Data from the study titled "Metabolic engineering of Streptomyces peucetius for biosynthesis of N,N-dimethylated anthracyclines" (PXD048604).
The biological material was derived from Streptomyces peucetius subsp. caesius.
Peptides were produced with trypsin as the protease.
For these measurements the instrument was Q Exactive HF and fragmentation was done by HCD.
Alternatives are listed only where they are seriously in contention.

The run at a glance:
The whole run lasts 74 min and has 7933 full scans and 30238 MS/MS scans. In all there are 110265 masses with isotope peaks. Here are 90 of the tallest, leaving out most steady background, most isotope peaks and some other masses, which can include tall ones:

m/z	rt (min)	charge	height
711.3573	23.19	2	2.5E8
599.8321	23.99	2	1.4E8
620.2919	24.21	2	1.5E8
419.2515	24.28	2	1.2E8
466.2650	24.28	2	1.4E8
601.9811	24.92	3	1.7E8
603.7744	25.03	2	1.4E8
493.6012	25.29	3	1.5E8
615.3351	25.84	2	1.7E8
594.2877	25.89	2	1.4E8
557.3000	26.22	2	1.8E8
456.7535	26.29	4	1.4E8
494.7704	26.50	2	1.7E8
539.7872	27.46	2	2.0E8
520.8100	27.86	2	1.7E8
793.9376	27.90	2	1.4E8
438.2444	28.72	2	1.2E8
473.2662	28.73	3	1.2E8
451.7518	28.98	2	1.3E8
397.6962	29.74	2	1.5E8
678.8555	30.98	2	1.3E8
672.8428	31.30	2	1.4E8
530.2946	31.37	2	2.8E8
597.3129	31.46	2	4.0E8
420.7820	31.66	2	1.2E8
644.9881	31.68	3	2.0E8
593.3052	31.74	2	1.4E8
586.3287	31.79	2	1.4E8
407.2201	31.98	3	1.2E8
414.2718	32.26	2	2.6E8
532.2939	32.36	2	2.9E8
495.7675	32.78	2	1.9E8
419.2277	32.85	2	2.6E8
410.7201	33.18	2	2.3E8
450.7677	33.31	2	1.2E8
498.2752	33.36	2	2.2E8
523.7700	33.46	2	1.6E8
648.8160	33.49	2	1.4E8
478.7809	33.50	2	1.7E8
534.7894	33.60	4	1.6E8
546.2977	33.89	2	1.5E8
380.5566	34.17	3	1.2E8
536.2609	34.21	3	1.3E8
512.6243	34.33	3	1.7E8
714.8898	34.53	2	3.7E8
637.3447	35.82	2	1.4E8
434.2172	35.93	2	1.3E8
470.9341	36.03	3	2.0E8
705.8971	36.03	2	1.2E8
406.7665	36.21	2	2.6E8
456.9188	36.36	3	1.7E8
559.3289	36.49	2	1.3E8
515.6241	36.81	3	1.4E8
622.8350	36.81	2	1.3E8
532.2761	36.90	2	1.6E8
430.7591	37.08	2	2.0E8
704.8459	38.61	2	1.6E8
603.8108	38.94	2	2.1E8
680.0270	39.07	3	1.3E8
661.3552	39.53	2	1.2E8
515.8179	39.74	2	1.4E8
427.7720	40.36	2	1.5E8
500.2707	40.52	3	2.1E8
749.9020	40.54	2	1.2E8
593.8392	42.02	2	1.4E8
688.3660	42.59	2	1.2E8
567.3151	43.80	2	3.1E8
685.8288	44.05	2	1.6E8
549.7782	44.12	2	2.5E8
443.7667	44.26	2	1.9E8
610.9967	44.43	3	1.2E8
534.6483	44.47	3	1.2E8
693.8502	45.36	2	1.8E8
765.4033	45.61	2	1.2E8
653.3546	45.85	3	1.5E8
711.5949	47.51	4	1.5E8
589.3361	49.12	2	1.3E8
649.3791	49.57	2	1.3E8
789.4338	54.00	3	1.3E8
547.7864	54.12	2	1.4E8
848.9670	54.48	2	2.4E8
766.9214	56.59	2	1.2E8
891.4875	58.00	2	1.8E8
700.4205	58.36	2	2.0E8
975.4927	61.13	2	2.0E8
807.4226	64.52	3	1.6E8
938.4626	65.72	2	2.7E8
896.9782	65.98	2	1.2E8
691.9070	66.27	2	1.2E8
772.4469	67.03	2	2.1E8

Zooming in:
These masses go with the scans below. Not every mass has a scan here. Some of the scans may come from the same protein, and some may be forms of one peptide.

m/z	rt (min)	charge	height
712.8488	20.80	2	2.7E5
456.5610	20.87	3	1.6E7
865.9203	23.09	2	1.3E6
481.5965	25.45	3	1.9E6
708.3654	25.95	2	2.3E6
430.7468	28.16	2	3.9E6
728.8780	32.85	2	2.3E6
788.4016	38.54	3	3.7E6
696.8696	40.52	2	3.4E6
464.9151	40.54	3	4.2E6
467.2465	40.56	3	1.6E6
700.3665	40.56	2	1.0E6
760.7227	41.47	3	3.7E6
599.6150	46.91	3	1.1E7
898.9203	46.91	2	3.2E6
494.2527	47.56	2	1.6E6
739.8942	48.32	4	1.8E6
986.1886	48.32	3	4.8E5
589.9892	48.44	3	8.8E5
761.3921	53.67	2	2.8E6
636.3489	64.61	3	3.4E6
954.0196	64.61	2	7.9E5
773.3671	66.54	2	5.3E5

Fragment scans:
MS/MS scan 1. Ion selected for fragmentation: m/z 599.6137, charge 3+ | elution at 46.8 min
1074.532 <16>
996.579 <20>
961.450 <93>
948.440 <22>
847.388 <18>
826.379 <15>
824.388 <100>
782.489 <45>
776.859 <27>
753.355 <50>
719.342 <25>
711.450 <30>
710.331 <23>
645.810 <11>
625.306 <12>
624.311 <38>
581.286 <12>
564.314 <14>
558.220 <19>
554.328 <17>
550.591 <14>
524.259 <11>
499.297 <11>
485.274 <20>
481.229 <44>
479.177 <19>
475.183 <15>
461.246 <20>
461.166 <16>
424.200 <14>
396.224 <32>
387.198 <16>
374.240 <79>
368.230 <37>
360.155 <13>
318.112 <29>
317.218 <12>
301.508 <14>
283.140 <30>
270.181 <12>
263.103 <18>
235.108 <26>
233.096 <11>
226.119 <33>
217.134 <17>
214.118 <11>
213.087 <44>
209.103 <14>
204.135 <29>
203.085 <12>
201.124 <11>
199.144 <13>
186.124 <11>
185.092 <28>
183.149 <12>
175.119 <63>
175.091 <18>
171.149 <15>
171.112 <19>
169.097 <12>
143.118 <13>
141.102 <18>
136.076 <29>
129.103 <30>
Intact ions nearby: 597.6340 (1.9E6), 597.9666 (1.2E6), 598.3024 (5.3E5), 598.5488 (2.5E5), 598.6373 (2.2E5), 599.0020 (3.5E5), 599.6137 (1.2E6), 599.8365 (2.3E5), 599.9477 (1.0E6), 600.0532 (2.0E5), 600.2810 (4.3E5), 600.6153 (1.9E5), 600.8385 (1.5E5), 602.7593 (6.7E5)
Interpreted peaks: y1+ +R (175.119) | y4+ +TGQ (461.246) | y5+ +Y (624.311) | y6+ +E (753.355) | y7+ +A (824.388) | y8+ +H (961.450) | y8++ (481.229) | y9+ +I (1074.532) | y11++ +DT (645.810) | y12++ +F (719.342) | y13++ +D (776.859) | y14+++ +P (550.591) | b3+ +FPD (360.155) | y12-H2O++ (710.331) | a2+ (217.134) | internal PDFD (475.183) | internal DFDT (479.177) | immonium Y (136.076)
Peptide matches:
- FPDFDTIHAEYTGQR 99%
Further peaks fit a co-eluting peptide: MADVALVNPIR, 2+, precursor 599.84. Ions: b2+ (203.085) | b3+ (318.112) | y4+ (499.297) | y6+ (711.450) | y7+ (782.489) | y9+ (996.579)

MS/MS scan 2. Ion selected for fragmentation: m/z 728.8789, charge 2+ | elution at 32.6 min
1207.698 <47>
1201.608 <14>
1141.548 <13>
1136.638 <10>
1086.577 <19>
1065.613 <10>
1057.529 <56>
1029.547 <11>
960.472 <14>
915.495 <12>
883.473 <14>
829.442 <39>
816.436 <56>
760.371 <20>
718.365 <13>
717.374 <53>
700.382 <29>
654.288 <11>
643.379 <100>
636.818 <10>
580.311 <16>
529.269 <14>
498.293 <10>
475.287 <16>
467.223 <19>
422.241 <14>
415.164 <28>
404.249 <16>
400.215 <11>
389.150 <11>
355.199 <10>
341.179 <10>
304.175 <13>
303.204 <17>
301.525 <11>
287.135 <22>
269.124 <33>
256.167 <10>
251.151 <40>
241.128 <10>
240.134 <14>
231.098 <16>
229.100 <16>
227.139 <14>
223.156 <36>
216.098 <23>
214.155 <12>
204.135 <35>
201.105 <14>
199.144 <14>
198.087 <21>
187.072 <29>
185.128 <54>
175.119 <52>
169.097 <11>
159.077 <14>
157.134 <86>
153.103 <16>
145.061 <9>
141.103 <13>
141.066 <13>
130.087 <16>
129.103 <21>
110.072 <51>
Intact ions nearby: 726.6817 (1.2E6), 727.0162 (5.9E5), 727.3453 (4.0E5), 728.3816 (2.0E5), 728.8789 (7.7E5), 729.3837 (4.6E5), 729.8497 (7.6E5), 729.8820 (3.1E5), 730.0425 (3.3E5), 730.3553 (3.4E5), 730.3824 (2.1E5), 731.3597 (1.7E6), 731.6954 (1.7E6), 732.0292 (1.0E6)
Interpreted peaks: no assignments
Peptide matches: not identified

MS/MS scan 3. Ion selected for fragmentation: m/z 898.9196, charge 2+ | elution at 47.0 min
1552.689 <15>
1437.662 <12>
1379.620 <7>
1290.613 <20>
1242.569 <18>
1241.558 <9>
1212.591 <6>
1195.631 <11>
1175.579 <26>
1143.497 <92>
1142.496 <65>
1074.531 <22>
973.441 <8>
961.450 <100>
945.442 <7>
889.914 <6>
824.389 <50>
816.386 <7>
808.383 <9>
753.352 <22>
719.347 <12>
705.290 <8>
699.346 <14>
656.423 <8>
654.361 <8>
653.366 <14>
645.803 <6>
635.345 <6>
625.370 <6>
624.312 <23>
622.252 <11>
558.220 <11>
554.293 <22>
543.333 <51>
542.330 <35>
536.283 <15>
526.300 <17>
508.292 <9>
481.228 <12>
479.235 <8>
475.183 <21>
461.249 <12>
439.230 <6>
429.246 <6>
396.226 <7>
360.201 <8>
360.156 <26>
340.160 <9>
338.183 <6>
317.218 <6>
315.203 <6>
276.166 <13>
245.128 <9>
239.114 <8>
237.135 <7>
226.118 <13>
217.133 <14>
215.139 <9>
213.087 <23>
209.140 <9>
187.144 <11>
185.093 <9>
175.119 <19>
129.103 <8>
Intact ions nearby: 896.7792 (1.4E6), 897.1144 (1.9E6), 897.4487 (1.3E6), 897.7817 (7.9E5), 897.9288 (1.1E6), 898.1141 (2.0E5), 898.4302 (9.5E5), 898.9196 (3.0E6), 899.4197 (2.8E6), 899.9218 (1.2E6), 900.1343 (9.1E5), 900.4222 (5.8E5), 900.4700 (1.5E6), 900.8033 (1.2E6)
The same neutral mass as scan 1, in a different charge state and at about the same time. Recurring here: scan 1's y5+, y6+, y7+, y8+, y8++, y9+, y11++ and y12++.
Interpreted peaks: y1+ +R (175.119) | y3+ +GQ (360.201) | y4+ +T (461.249) | y5+ +Y (624.312) | y6+ +E (753.352) | y7+ +A (824.389) | y8+ +H (961.450) | y8++ (481.228) | y9+ +I (1074.531) | y10+ +T (1175.579) | y11+ +D (1290.613) | y11++ (645.803) | y12+ +F (1437.662) | y12++ (719.347) | y13+ +D (1552.689) | b2+ +FP (245.128) | b3+ +D (360.156) | b5+ +FD (622.252) | b8+ +TIH (973.441) | b6-H2O+ (705.290) | a2+ (217.133) | a8+ (945.442) | precursor-H2O++ (889.914) | internal PD-CO (185.093) | internal TI-CO (187.144) | internal PD (213.087) | internal TI (215.139) | internal PDFD (475.183)
Peptide matches:
- FPDFDTIHAEYTGQR 99%

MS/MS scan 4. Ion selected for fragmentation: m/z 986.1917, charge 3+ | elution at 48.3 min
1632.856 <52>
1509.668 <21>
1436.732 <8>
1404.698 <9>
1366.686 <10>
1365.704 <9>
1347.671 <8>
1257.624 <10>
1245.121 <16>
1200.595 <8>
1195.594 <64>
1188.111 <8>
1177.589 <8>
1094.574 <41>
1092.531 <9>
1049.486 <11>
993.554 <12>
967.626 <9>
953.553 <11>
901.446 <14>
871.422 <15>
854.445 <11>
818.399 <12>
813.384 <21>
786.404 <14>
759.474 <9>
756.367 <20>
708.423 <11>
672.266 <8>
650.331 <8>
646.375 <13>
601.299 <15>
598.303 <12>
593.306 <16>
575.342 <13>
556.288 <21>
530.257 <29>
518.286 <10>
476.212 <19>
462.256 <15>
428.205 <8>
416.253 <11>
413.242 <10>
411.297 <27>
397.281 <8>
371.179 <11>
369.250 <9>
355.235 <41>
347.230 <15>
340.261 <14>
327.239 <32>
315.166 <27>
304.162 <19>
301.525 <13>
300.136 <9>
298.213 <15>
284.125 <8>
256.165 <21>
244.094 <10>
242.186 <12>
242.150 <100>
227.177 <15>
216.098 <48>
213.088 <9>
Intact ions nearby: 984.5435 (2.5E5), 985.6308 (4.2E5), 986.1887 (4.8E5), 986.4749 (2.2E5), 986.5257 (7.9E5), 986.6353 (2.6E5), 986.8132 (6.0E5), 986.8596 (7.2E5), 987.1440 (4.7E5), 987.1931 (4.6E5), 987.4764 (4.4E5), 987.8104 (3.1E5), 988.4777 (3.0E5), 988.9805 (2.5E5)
Interpreted peaks: y4+ (518.286) | y7+ +HTD (871.422) | y10+ +PVQ (1195.594) | y10++ (598.303) | y12+ +GI (1365.704) | y13+ +A (1436.732) | y15+ +PV (1632.856) | y21++ (1094.574) | y24++ +DAD (1245.121) | b3+ +VAA (242.150) | b4+ +L (355.235) | y10-H2O+ (1177.589) | a4+ (327.239) | internal AAL (256.165) | internal ADP (284.125) | internal ALI (298.213) | internal PAM (300.136) | internal AALI (369.250) | internal ALID (413.242) | internal PAMAGK (556.288)
Peptide matches:
- VAALIDADPAMAGKPVAGIPVQHTDELEK 90%

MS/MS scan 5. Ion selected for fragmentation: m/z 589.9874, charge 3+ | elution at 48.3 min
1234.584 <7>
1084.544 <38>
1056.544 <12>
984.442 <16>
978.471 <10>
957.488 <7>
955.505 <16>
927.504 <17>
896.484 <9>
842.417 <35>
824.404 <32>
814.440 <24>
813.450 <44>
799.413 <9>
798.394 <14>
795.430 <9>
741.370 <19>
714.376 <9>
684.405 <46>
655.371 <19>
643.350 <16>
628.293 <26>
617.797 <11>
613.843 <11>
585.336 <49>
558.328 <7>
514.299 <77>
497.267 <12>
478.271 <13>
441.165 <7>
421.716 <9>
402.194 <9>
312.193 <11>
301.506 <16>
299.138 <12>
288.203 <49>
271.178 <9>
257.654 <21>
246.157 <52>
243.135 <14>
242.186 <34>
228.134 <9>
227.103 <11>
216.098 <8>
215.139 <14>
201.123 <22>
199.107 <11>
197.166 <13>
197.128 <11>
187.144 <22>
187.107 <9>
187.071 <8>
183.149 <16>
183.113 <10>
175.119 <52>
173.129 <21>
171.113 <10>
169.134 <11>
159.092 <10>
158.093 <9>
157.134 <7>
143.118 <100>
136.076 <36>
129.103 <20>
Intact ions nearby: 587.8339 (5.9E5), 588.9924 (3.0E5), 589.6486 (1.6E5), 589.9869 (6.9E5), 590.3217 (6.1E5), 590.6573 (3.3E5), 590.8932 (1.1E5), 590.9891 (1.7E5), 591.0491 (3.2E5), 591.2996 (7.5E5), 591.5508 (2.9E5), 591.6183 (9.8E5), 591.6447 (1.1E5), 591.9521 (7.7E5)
Interpreted peaks: y1+ +R (175.119) | y2+ +L (288.203) | y4+ +PE (514.299) | y4++ (257.654) | y5+ +A (585.336) | y6+ +V (684.405) | y7+ +E (813.450) | b3+ +MNR (402.194) | b5+ +PE (628.293) | b6+ +I (741.370) | b7+ +T (842.417) | b7++ (421.716) | b8+ +I (955.505) | b9+ +E (1084.544) | y1-NH3+ (158.093) | y2-NH3+ (271.178) | y4-NH3+ (497.267) | y7-H2O+ (795.430) | b7-H2O+ (824.404) | a8+ (927.504) | internal VA-CO (143.118) | internal VA (171.113) | internal IT-CO (187.144) | internal IT-H2O (197.128) | internal PE-CO (199.107) | internal IT (215.139) | internal PE (227.103) | internal EI (243.135)
Peptide matches:
- MNRPEITIEVAPELR 99%

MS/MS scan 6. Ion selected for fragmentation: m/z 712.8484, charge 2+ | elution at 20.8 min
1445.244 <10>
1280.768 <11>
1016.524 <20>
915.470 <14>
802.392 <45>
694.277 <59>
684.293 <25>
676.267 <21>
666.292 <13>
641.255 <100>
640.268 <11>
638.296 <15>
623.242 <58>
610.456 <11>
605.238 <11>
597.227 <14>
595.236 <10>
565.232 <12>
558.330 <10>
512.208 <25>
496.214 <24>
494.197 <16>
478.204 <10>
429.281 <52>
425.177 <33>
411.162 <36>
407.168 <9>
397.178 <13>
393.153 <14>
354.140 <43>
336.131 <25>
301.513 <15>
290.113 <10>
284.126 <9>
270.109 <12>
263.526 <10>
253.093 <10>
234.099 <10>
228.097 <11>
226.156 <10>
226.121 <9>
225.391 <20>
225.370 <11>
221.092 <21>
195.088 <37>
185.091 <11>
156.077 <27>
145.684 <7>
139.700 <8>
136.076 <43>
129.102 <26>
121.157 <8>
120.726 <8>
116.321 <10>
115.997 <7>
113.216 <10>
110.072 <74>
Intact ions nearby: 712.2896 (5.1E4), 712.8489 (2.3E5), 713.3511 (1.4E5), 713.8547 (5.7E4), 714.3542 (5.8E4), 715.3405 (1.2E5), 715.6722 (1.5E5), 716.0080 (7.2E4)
Interpreted peaks: y3+ +PK[Carbamidomethyl]K (429.281) | y4+ +E (558.330) | y6+ +DE (802.392) | y7+ +I (915.470) | y8+ +T (1016.524) | b2+ +YG (221.092) | y1-H2O+ (129.102) | b3-H2O+ (290.113) | immonium Y (136.076)
Peptide matches:
- YGSTTIDEEPK[Carbamidomethyl]K 75%
- anything else 25%

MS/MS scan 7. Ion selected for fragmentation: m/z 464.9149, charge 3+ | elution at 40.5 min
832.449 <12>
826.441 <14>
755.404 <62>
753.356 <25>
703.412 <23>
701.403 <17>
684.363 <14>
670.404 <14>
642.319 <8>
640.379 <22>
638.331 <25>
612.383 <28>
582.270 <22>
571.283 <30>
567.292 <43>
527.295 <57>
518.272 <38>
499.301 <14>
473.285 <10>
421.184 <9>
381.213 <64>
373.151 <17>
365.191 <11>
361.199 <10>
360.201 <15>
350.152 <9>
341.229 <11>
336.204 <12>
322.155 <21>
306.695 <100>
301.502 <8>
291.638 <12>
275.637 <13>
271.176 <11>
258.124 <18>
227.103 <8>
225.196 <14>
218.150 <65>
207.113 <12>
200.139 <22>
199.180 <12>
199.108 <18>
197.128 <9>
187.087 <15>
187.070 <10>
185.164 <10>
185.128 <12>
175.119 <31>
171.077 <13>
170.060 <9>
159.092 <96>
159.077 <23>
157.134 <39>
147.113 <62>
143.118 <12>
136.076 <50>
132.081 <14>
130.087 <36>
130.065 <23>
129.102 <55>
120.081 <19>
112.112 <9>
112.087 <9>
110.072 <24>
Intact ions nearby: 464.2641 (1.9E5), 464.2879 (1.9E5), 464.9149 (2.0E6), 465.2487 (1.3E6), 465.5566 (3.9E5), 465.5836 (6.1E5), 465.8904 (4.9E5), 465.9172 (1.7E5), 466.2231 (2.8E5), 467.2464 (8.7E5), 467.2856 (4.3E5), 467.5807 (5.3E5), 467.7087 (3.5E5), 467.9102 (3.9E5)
Interpreted peaks: y1+ +K (147.113) | y2+ +A (218.150) | y3+ +Y (381.213) | y4+ +W (567.292) | y5+ +A (638.331) | y6+ +D (753.356) | b2+ +AL (185.128) | b3+ +R (341.229) | b5+ +EG (527.295) | b6+ +L (640.379) | b7+ +D (755.404) | b8+ +A (826.441) | y1-H2O+ (129.102) | y1-NH3+ (130.087) | y2-H2O+ (200.139) | y4-NH3++ (275.637) | a2+ (157.134) | a5+ (499.301) | a6+ (612.383) | internal EG-CO (159.077) | internal EG (187.070) | internal AW (258.124) | internal WY-CO (322.155) | internal WY (350.152) | internal DAW (373.151) | internal AWY (421.184) | immonium R-NH3 (112.087) | immonium Y (136.076) | immonium W (159.092)
Peptide matches:
- ALREGLDAWYAK 99%

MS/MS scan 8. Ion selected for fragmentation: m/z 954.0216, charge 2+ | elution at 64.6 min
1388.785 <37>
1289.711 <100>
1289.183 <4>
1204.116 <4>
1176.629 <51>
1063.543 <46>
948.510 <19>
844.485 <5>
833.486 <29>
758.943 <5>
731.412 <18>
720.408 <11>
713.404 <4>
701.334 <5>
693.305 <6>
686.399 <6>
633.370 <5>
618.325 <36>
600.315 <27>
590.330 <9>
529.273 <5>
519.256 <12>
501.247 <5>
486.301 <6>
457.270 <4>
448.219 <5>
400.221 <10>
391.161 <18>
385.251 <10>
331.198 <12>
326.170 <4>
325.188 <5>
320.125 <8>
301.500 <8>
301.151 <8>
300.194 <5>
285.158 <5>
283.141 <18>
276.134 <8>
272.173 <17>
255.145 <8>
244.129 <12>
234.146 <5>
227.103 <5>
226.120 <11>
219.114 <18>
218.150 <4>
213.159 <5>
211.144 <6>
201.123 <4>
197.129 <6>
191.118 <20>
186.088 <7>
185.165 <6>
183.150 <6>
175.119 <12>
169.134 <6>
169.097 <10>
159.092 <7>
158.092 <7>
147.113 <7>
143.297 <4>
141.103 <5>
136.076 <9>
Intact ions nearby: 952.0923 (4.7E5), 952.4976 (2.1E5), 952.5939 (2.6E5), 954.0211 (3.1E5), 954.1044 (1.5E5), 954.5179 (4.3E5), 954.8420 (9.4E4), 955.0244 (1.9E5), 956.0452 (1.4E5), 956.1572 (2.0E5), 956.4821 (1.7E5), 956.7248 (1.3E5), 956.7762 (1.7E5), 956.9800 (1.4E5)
Interpreted peaks: y1+ +R (175.119) | y2+ +P (272.173) | y3+ +L (385.251) | y4+ +T (486.301) | y5+ +F (633.370) | y6+ +S (720.408) | y7+ +L (833.486) | y8+ +D (948.510) | y9+ +D (1063.543) | y10+ +I (1176.629) | y11+ +L (1289.711) | y12+ +V (1388.785) | y13++ +K (758.943) | b2+ +AF (219.114) | b3+ +G (276.134) | b4+ +D (391.161) | b5+ +K (519.256) | b6+ +V (618.325) | b7+ +L (731.412) | b8+ +I (844.485) | y1-NH3+ (158.092) | y2-NH3+ (255.145) | b5-H2O+ (501.247) | b6-H2O+ (600.315) | b7-H2O+ (713.404) | b10-NH3++ (529.273) | a2+ (191.118) | a6+ (590.330) | internal LP-CO (183.150) | internal VL-CO (185.165) | internal LS (201.123) | internal LP (211.144) | internal VL (213.159) | internal DK (244.129) | internal GDK (301.151) | internal FGD (320.125) | internal GDKV (400.221) | internal FGDK (448.219)
Peptide matches:
- AFGDKVLIDDLSFTLPR 99%

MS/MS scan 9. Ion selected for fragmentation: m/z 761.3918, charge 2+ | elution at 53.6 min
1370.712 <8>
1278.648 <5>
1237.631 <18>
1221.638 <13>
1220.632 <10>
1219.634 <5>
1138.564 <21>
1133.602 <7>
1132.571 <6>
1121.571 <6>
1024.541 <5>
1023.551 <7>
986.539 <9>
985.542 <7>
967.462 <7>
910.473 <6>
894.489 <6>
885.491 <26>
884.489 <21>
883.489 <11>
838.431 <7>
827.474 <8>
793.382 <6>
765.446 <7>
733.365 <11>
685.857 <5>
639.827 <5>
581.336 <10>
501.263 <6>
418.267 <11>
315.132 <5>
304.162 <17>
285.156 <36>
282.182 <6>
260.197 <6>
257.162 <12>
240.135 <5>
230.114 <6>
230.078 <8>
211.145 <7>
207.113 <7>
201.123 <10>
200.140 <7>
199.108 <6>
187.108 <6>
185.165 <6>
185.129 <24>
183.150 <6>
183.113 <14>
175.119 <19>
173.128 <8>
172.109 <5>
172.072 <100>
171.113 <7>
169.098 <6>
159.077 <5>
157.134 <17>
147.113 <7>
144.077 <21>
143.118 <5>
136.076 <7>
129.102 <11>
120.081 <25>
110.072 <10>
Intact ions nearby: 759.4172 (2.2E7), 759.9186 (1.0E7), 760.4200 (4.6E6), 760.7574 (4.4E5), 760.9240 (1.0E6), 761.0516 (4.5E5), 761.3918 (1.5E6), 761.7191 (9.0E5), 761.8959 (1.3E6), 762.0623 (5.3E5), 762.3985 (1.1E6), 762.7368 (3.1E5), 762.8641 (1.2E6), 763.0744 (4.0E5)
Interpreted peaks: y1+ +K (147.113) | y2+ +L (260.197) | y4+ +SA (418.267) | y5+ +Y (581.336) | y7+ +AL (765.446) | y8+ +E (894.489) | y10+ +DE (1138.564) | y11+ +V (1237.631) | b2+ +[Carbamidomethyl]-GG (172.072) | b3+ +I (285.156) | y1-H2O+ (129.102) | y11-H2O+ (1219.634) | a2+ (144.077) | a3+ (257.162) | immonium Y (136.076)
Peptide matches:
- [Carbamidomethyl]-GGIVDEEALYSALK 70%
- anything else 30%

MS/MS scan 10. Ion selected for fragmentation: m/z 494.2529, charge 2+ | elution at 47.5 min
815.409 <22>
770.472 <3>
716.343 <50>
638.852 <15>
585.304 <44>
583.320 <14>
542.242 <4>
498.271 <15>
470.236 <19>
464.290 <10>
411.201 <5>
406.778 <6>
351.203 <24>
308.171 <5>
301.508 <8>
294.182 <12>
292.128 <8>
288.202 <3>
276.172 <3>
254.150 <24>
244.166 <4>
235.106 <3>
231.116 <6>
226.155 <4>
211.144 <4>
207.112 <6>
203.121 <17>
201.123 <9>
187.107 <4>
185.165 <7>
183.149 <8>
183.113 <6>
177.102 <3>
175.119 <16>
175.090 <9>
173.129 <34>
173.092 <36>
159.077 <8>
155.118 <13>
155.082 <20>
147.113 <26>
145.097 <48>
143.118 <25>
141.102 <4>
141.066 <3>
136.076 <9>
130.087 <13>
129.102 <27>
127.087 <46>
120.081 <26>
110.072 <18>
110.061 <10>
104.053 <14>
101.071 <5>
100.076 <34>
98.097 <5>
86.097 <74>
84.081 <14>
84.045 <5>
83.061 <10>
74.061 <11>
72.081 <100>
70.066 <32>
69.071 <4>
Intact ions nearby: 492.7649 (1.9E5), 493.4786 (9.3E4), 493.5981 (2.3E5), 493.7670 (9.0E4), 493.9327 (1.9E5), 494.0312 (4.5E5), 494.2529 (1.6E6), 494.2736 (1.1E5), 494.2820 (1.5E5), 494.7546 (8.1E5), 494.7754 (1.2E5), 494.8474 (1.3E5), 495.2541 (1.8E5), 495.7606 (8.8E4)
Interpreted peaks: y1+ +K (147.113) | y2+ +F (294.182) | y3+ +G (351.203) | y4+ +F (498.271) | y5+ +S (585.304) | y6+ +M (716.343) | y7+ +V (815.409) | b2+ +AT (173.092) | y1-H2O+ (129.102) | y1-NH3+ (130.087) | y2-H2O+ (276.172) | b2-H2O+ (155.082) | b3-H2O+ (254.150) | a2+ (145.097) | a3+ (244.166) | internal TV-CO (173.129) | internal TV-H2O (183.113) | internal TV (201.123) | internal VM-CO (203.121) | internal SF-CO (207.112) | internal VM (231.116) | internal SF (235.106) | internal SFG (292.128) | immonium V (72.081) | immonium T (74.061) | immonium K-NH3 (84.081) | immonium M (104.053) | immonium F (120.081)
Peptide matches:
- ATVMSFGFK 99%

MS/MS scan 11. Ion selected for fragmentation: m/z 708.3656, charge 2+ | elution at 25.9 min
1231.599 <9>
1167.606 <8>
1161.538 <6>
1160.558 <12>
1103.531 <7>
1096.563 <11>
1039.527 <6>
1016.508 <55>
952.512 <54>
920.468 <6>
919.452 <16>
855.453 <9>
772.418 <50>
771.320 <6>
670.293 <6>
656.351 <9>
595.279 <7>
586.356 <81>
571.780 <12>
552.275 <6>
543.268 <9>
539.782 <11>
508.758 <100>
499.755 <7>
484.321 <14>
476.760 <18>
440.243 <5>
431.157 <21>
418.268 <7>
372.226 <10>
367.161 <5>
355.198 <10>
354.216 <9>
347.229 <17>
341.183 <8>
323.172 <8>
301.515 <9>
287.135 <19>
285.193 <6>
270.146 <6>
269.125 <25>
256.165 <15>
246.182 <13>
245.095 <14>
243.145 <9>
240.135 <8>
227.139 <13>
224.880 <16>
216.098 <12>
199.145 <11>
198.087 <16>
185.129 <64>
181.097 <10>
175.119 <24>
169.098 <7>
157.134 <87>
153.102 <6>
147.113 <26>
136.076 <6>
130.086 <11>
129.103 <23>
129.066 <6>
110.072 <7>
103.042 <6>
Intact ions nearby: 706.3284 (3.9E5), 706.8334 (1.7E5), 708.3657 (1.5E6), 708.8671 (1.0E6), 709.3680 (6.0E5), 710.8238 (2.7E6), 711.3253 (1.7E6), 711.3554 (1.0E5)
Interpreted peaks: y1+ +K (147.113) | y2+ +V (246.182) | y3+ +T (347.229) | y4+ +A (418.268) | y6+ +PA (586.356) | y8+ +GE (772.418) | y9+ +M[Oxidation] (919.452) | y10+ +P (1016.508) | y10++ (508.758) | y11+ +S (1103.531) | y11++ (552.275) | y12+ +G (1160.558) | y13+ +A (1231.599) | b2+ +AI (185.129) | b3+ +A (256.165) | y1-H2O+ (129.103) | y1-NH3+ (130.086) | y9-CH4SO+ (855.453) | y10-CH4SO+ (952.512) | y10-CH4SO++ (476.760) | y10-H2O++ (499.755) | y11-H2O++ (543.268) | y12-CH4SO+ (1096.563) | y12-H2O++ (571.780) | y13-CH4SO+ (1167.606) | a2+ (157.134) | internal AG (129.066) | internal PA (169.098) | internal AGS-H2O (198.087) | internal AGS (216.098) | internal PAA (240.135) | internal PM[Oxidation] (245.095) | internal PAAT (341.183) | internal PM[Oxidation]GE (431.157)
Peptide matches:
- AIAGSPM[Oxidation]GEPAATVK 99%

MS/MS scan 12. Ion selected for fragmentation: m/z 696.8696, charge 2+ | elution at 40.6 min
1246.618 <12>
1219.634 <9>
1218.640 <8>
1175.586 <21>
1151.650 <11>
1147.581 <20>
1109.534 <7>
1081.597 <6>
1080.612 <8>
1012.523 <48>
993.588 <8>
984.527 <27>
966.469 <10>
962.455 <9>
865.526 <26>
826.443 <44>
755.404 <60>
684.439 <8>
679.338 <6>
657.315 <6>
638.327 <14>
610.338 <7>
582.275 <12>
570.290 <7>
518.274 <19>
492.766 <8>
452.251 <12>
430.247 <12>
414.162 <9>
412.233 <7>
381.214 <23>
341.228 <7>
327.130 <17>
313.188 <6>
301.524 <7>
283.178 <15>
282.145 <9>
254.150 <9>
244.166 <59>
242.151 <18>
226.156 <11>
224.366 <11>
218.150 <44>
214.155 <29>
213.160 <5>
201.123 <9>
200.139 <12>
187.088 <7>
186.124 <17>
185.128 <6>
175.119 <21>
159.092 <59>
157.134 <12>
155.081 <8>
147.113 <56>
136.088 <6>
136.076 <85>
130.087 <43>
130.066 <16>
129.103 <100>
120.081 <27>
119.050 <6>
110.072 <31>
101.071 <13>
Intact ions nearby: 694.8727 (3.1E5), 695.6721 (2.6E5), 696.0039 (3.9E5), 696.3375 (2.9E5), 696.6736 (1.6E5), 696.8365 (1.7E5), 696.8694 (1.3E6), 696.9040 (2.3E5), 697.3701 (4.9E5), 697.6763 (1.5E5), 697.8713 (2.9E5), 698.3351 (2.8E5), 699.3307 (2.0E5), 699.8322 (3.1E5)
Same neutral mass as scan 7, at another charge and at about the same time. Recurring here: that scan's b2+, b3+, b7+, b8+, y1+, y2+, y3+ and y5+.
Interpreted peaks: y1+ +K (147.113) | y2+ +A (218.150) | y3+ +Y (381.214) | y5+ +AW (638.327) | b2+ +AL (185.128) | b3+ +R (341.228) | b7+ (755.404) | b8+ +A (826.443) | b9+ +W (1012.523) | b10+ +Y (1175.586) | b11+ +A (1246.618) | y1-H2O+ (129.103) | y1-NH3+ (130.087) | y2-H2O+ (200.139) | y2-NH3+ (201.123) | a2+ (157.134) | a9+ (984.527) | immonium Y (136.076) | immonium W (159.092)
Peptide matches:
- ALREGLDAWYAK 99%

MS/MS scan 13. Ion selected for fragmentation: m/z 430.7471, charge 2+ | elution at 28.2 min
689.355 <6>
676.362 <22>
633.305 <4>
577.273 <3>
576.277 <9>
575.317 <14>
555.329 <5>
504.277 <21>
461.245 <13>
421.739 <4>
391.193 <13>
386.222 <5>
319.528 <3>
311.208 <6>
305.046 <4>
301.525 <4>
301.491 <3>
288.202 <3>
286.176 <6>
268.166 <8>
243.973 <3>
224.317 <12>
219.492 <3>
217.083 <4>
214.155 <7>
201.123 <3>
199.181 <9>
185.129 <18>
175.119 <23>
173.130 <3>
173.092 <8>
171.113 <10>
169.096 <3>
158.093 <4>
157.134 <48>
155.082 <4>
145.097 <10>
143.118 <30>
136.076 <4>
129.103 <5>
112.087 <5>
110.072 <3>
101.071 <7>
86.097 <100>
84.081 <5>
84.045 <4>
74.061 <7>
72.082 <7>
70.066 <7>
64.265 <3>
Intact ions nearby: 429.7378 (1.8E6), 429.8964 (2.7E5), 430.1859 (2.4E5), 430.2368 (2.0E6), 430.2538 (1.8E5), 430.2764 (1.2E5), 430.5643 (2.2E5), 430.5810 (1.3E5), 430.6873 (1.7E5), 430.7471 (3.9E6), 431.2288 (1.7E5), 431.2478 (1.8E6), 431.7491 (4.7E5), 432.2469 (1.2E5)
Interpreted peaks: y1+ +R (175.119) | y3+ +SE (391.193) | y4+ +L (504.277) | y5+ +A (575.317) | y6+ +T (676.362) | b2+ +AL (185.129) | b3+ +T (286.176) | y1-NH3+ (158.093) | y7-H2O++ (386.222) | b3-H2O+ (268.166) | a2+ (157.134) | precursor-H2O++ (421.739) | internal TA-CO (145.097) | internal TA-H2O (155.082) | internal TA (173.092) | internal LS-CO (173.130) | internal LS (201.123) | internal SE (217.083) | immonium T (74.061) | immonium E-H2O (84.045) | immonium L/I (86.097) | immonium R-NH3 (112.087)
Peptide matches:
- ALTALSER 90%

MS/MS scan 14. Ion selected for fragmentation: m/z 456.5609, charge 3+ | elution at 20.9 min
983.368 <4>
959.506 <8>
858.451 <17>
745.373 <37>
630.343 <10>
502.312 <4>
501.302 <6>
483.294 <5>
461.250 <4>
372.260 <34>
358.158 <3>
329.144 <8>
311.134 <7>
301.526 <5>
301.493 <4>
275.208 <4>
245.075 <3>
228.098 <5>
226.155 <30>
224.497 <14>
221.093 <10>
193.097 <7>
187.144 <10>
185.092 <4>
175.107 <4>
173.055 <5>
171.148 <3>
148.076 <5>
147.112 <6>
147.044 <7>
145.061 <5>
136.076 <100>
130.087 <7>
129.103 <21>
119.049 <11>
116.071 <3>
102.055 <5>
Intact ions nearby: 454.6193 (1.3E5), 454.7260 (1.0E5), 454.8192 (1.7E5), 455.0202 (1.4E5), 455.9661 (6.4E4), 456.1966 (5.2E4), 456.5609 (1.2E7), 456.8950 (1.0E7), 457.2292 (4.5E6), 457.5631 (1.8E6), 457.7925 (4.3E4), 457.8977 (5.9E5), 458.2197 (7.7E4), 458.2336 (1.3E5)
Interpreted peaks: y1+ +K (147.112) | y2+ +K (275.208) | y3+ +P (372.260) | y4+ +E (501.302) | y5+ +E (630.343) | y6+ +D (745.373) | y7+ +I (858.451) | y8+ +T (959.506) | b2+ +YG (221.093) | y1-H2O+ (129.103) | y1-NH3+ (130.087) | y4-H2O+ (483.294) | a2+ (193.097) | internal GS (145.061) | internal PK (226.155) | internal DE (245.075) | internal IDE (358.158) | immonium E (102.055) | immonium Y (136.076)
Peptide matches:
- YGSTTIDEEPKK 99%

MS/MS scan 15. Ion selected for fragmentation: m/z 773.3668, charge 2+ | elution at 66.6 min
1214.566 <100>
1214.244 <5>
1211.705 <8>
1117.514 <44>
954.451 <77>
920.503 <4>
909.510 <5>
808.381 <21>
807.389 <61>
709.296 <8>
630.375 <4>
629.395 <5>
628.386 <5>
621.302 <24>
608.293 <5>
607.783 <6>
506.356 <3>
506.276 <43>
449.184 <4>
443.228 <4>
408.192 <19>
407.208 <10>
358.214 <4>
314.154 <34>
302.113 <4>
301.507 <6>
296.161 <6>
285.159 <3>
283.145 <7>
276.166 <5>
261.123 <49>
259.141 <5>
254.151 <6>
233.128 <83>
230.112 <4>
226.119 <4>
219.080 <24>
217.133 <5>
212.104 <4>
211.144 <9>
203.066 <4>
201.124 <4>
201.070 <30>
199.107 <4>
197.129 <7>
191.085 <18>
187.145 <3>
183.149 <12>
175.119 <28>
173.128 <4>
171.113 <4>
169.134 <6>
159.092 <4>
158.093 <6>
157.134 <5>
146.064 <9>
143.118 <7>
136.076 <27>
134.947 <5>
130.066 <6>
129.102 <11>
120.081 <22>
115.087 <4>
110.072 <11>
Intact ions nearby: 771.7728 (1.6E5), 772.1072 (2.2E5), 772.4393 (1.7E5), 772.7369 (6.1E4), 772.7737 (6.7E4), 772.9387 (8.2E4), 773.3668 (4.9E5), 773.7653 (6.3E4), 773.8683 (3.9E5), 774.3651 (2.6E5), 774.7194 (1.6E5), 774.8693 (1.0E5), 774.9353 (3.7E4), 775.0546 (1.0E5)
Interpreted peaks: y1+ +R (175.119) | y2+ +T (276.166) | y3+ +M (407.208) | y4+ +V (506.276) | y5+ +D (621.302) | y6+ +W (807.389) | y7+ +F (954.451) | y8+ +Y (1117.514) | y9+ +P (1214.566) | y9++ (607.783) | b2+ +MS (219.080) | y1-NH3+ (158.093) | y2-NH3+ (259.141) | b2-H2O+ (201.070) | b3-H2O+ (314.154) | a2+ (191.085) | internal SL-CO (173.128) | internal LP-CO (183.149) | internal SL (201.124) | internal LP (211.144) | internal PY-CO (233.128) | internal PY (261.123) | internal WD (302.113) | internal PYF (408.192) | internal FWD (449.184) | internal PYFWD (709.296) | immonium F (120.081) | immonium Y (136.076) | immonium W (159.092)
Peptide matches:
- MSLPYFWDVMTR 99%

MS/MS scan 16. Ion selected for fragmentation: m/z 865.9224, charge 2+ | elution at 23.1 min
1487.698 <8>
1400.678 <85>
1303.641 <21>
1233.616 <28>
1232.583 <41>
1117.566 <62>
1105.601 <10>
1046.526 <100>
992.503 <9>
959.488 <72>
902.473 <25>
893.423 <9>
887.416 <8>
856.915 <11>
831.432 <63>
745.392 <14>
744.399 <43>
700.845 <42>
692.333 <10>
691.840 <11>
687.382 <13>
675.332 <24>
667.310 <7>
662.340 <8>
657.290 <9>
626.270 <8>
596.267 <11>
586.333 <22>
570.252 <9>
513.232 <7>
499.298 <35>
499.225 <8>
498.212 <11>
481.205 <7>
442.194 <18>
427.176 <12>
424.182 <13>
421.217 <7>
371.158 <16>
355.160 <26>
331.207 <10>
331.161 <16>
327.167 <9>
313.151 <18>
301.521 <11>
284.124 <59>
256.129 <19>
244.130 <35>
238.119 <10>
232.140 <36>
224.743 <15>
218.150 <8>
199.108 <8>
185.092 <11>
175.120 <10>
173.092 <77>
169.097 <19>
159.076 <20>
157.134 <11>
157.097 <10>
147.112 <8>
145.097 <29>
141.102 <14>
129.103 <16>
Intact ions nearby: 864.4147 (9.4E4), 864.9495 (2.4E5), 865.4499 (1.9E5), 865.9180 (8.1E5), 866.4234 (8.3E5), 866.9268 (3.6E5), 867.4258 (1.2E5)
Interpreted peaks: y1+ +R (175.120) | y2+ +G (232.140) | y3+ +V (331.207) | y5+ +PA (499.298) | y6+ +S (586.333) | y7+ +T (687.382) | y8+ +G (744.399) | y9+ +S (831.432) | y10+ +A (902.473) | y11+ +G (959.488) | y12+ +S (1046.526) | y13+ +A (1117.566) | y14+ +D (1232.583) | y15+ +A (1303.641) | y16+ +P (1400.678) | y16++ (700.845) | y17+ +S (1487.698) | b2+ +TA (173.092) | b3+ +A (244.130) | b4+ +S (331.161) | y16-H2O++ (691.840) | y16-NH3++ (692.333) | b4-H2O+ (313.151) | b7-H2O+ (596.267) | b8-H2O+ (667.310) | a2+ (145.097) | precursor-H2O++ (856.915) | internal VG-CO (129.103) | internal PA-CO (141.102) | internal VG (157.097) | internal AS (159.076) | internal PA (169.097) | internal SP (185.092) | internal ASP-H2O (238.119) | internal ASP (256.129) | internal PAD (284.124) | internal AASP (327.167) | internal PADA (355.160) | internal SPAD (371.158) | internal PADAS (442.194)
Peptide matches:
- TAASPADASGASGTSPAVGR 99%
Further peaks fit a co-eluting peptide: TMGHAGAIVSGSSGTAQAK, 2+, precursor 865.93. Ions: y1+ (147.112) | y2+ (218.150) | b4+ (427.176) | b5+ (498.212) | b7+ (626.270) | y11+ (992.503)

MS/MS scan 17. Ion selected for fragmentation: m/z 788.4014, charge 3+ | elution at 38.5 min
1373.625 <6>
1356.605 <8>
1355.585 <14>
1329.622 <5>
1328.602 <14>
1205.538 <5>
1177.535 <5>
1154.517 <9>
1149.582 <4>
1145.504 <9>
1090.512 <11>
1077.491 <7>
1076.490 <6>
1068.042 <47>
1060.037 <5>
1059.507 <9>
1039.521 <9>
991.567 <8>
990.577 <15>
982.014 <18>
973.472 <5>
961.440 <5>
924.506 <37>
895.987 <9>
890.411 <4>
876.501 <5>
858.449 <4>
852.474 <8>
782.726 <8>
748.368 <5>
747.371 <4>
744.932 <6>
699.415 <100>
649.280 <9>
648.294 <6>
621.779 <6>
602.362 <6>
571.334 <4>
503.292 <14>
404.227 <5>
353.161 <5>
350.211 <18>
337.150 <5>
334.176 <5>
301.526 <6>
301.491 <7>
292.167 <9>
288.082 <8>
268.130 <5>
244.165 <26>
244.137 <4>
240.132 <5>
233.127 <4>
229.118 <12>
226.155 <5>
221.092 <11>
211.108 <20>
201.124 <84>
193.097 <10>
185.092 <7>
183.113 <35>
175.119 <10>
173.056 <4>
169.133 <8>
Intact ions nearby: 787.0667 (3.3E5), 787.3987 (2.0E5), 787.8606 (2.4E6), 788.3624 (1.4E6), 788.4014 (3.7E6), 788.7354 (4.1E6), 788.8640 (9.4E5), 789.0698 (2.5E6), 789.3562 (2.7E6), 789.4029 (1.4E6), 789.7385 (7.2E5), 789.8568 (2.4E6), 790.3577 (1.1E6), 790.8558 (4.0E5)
Interpreted peaks: no assignments
Peptide matches: none found

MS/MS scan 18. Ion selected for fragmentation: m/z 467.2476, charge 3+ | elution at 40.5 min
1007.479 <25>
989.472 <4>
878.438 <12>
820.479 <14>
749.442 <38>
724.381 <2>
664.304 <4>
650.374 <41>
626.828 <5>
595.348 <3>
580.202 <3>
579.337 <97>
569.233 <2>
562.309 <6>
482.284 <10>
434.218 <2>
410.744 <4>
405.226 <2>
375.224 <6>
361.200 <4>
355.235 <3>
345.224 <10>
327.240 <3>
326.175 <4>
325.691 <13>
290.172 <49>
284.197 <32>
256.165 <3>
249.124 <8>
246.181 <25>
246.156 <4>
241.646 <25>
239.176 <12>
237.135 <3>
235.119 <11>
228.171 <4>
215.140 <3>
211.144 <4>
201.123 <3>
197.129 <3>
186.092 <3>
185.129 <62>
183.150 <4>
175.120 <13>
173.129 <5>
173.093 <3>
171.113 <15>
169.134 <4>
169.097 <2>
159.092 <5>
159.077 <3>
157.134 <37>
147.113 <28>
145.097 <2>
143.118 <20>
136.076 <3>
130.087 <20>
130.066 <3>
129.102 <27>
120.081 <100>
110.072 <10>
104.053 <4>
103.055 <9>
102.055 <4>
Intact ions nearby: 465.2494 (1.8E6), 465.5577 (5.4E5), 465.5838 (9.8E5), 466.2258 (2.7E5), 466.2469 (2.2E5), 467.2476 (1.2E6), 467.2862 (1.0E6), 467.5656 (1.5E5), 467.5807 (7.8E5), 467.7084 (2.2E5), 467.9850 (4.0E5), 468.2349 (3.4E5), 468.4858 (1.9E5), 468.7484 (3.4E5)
Relative to scan 11, this peptide measures about 16.00 Da lighter. Recurring here: scan 11's b2+, b3+, y1+ and y2+.
Interpreted peaks: y1+ +K (147.113) | y2+ +V (246.181) | b2+ +AI (185.129) | b3+ +A (256.165) | y1-H2O+ (129.102) | y1-NH3+ (130.087) | y4-NH3++ (201.123) | a2+ (157.134) | a3+ (228.171) | immonium E (102.055) | immonium M (104.053)
Peptide matches:
- AIAGSPMGEPAATVK 90%

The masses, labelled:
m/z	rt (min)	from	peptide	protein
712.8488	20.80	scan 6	YGSTTIDEEPK[Carbamidomethyl]K (uncertain)	-
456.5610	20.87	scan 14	YGSTTIDEEPKK	-
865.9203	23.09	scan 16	TAASPADASGASGTSPAVGR	-
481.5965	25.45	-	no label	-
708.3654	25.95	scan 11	AIAGSPM[Oxidation]GEPAATVK	-
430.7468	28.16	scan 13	ALTALSER	rex
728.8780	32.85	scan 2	no label	-
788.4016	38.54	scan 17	no label	-
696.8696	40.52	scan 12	ALREGLDAWYAK	-
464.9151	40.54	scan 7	ALREGLDAWYAK	-
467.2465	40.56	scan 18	AIAGSPMGEPAATVK	-
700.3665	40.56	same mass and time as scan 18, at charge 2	AIAGSPMGEPAATVK	-
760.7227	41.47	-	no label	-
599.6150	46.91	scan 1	FPDFDTIHAEYTGQR	-
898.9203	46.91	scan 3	FPDFDTIHAEYTGQR	-
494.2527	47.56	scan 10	ATVMSFGFK	rapZ
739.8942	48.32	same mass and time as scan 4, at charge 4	VAALIDADPAMAGKPVAGIPVQHTDELEK	rex
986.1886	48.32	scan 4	VAALIDADPAMAGKPVAGIPVQHTDELEK	rex
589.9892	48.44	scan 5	MNRPEITIEVAPELR	-
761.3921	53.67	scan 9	[Carbamidomethyl]-GGIVDEEALYSALK (uncertain)	-
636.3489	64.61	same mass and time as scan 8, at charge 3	AFGDKVLIDDLSFTLPR	-
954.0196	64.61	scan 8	AFGDKVLIDDLSFTLPR	-
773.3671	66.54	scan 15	MSLPYFWDVMTR	-

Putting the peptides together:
- Scans 4 and 13: 2 peptides of Redox-sensing transcriptional repressor Rex (rex, A0ABY6I9N2). These scans cover residues 30-37 and 121-149 of its 241 residues.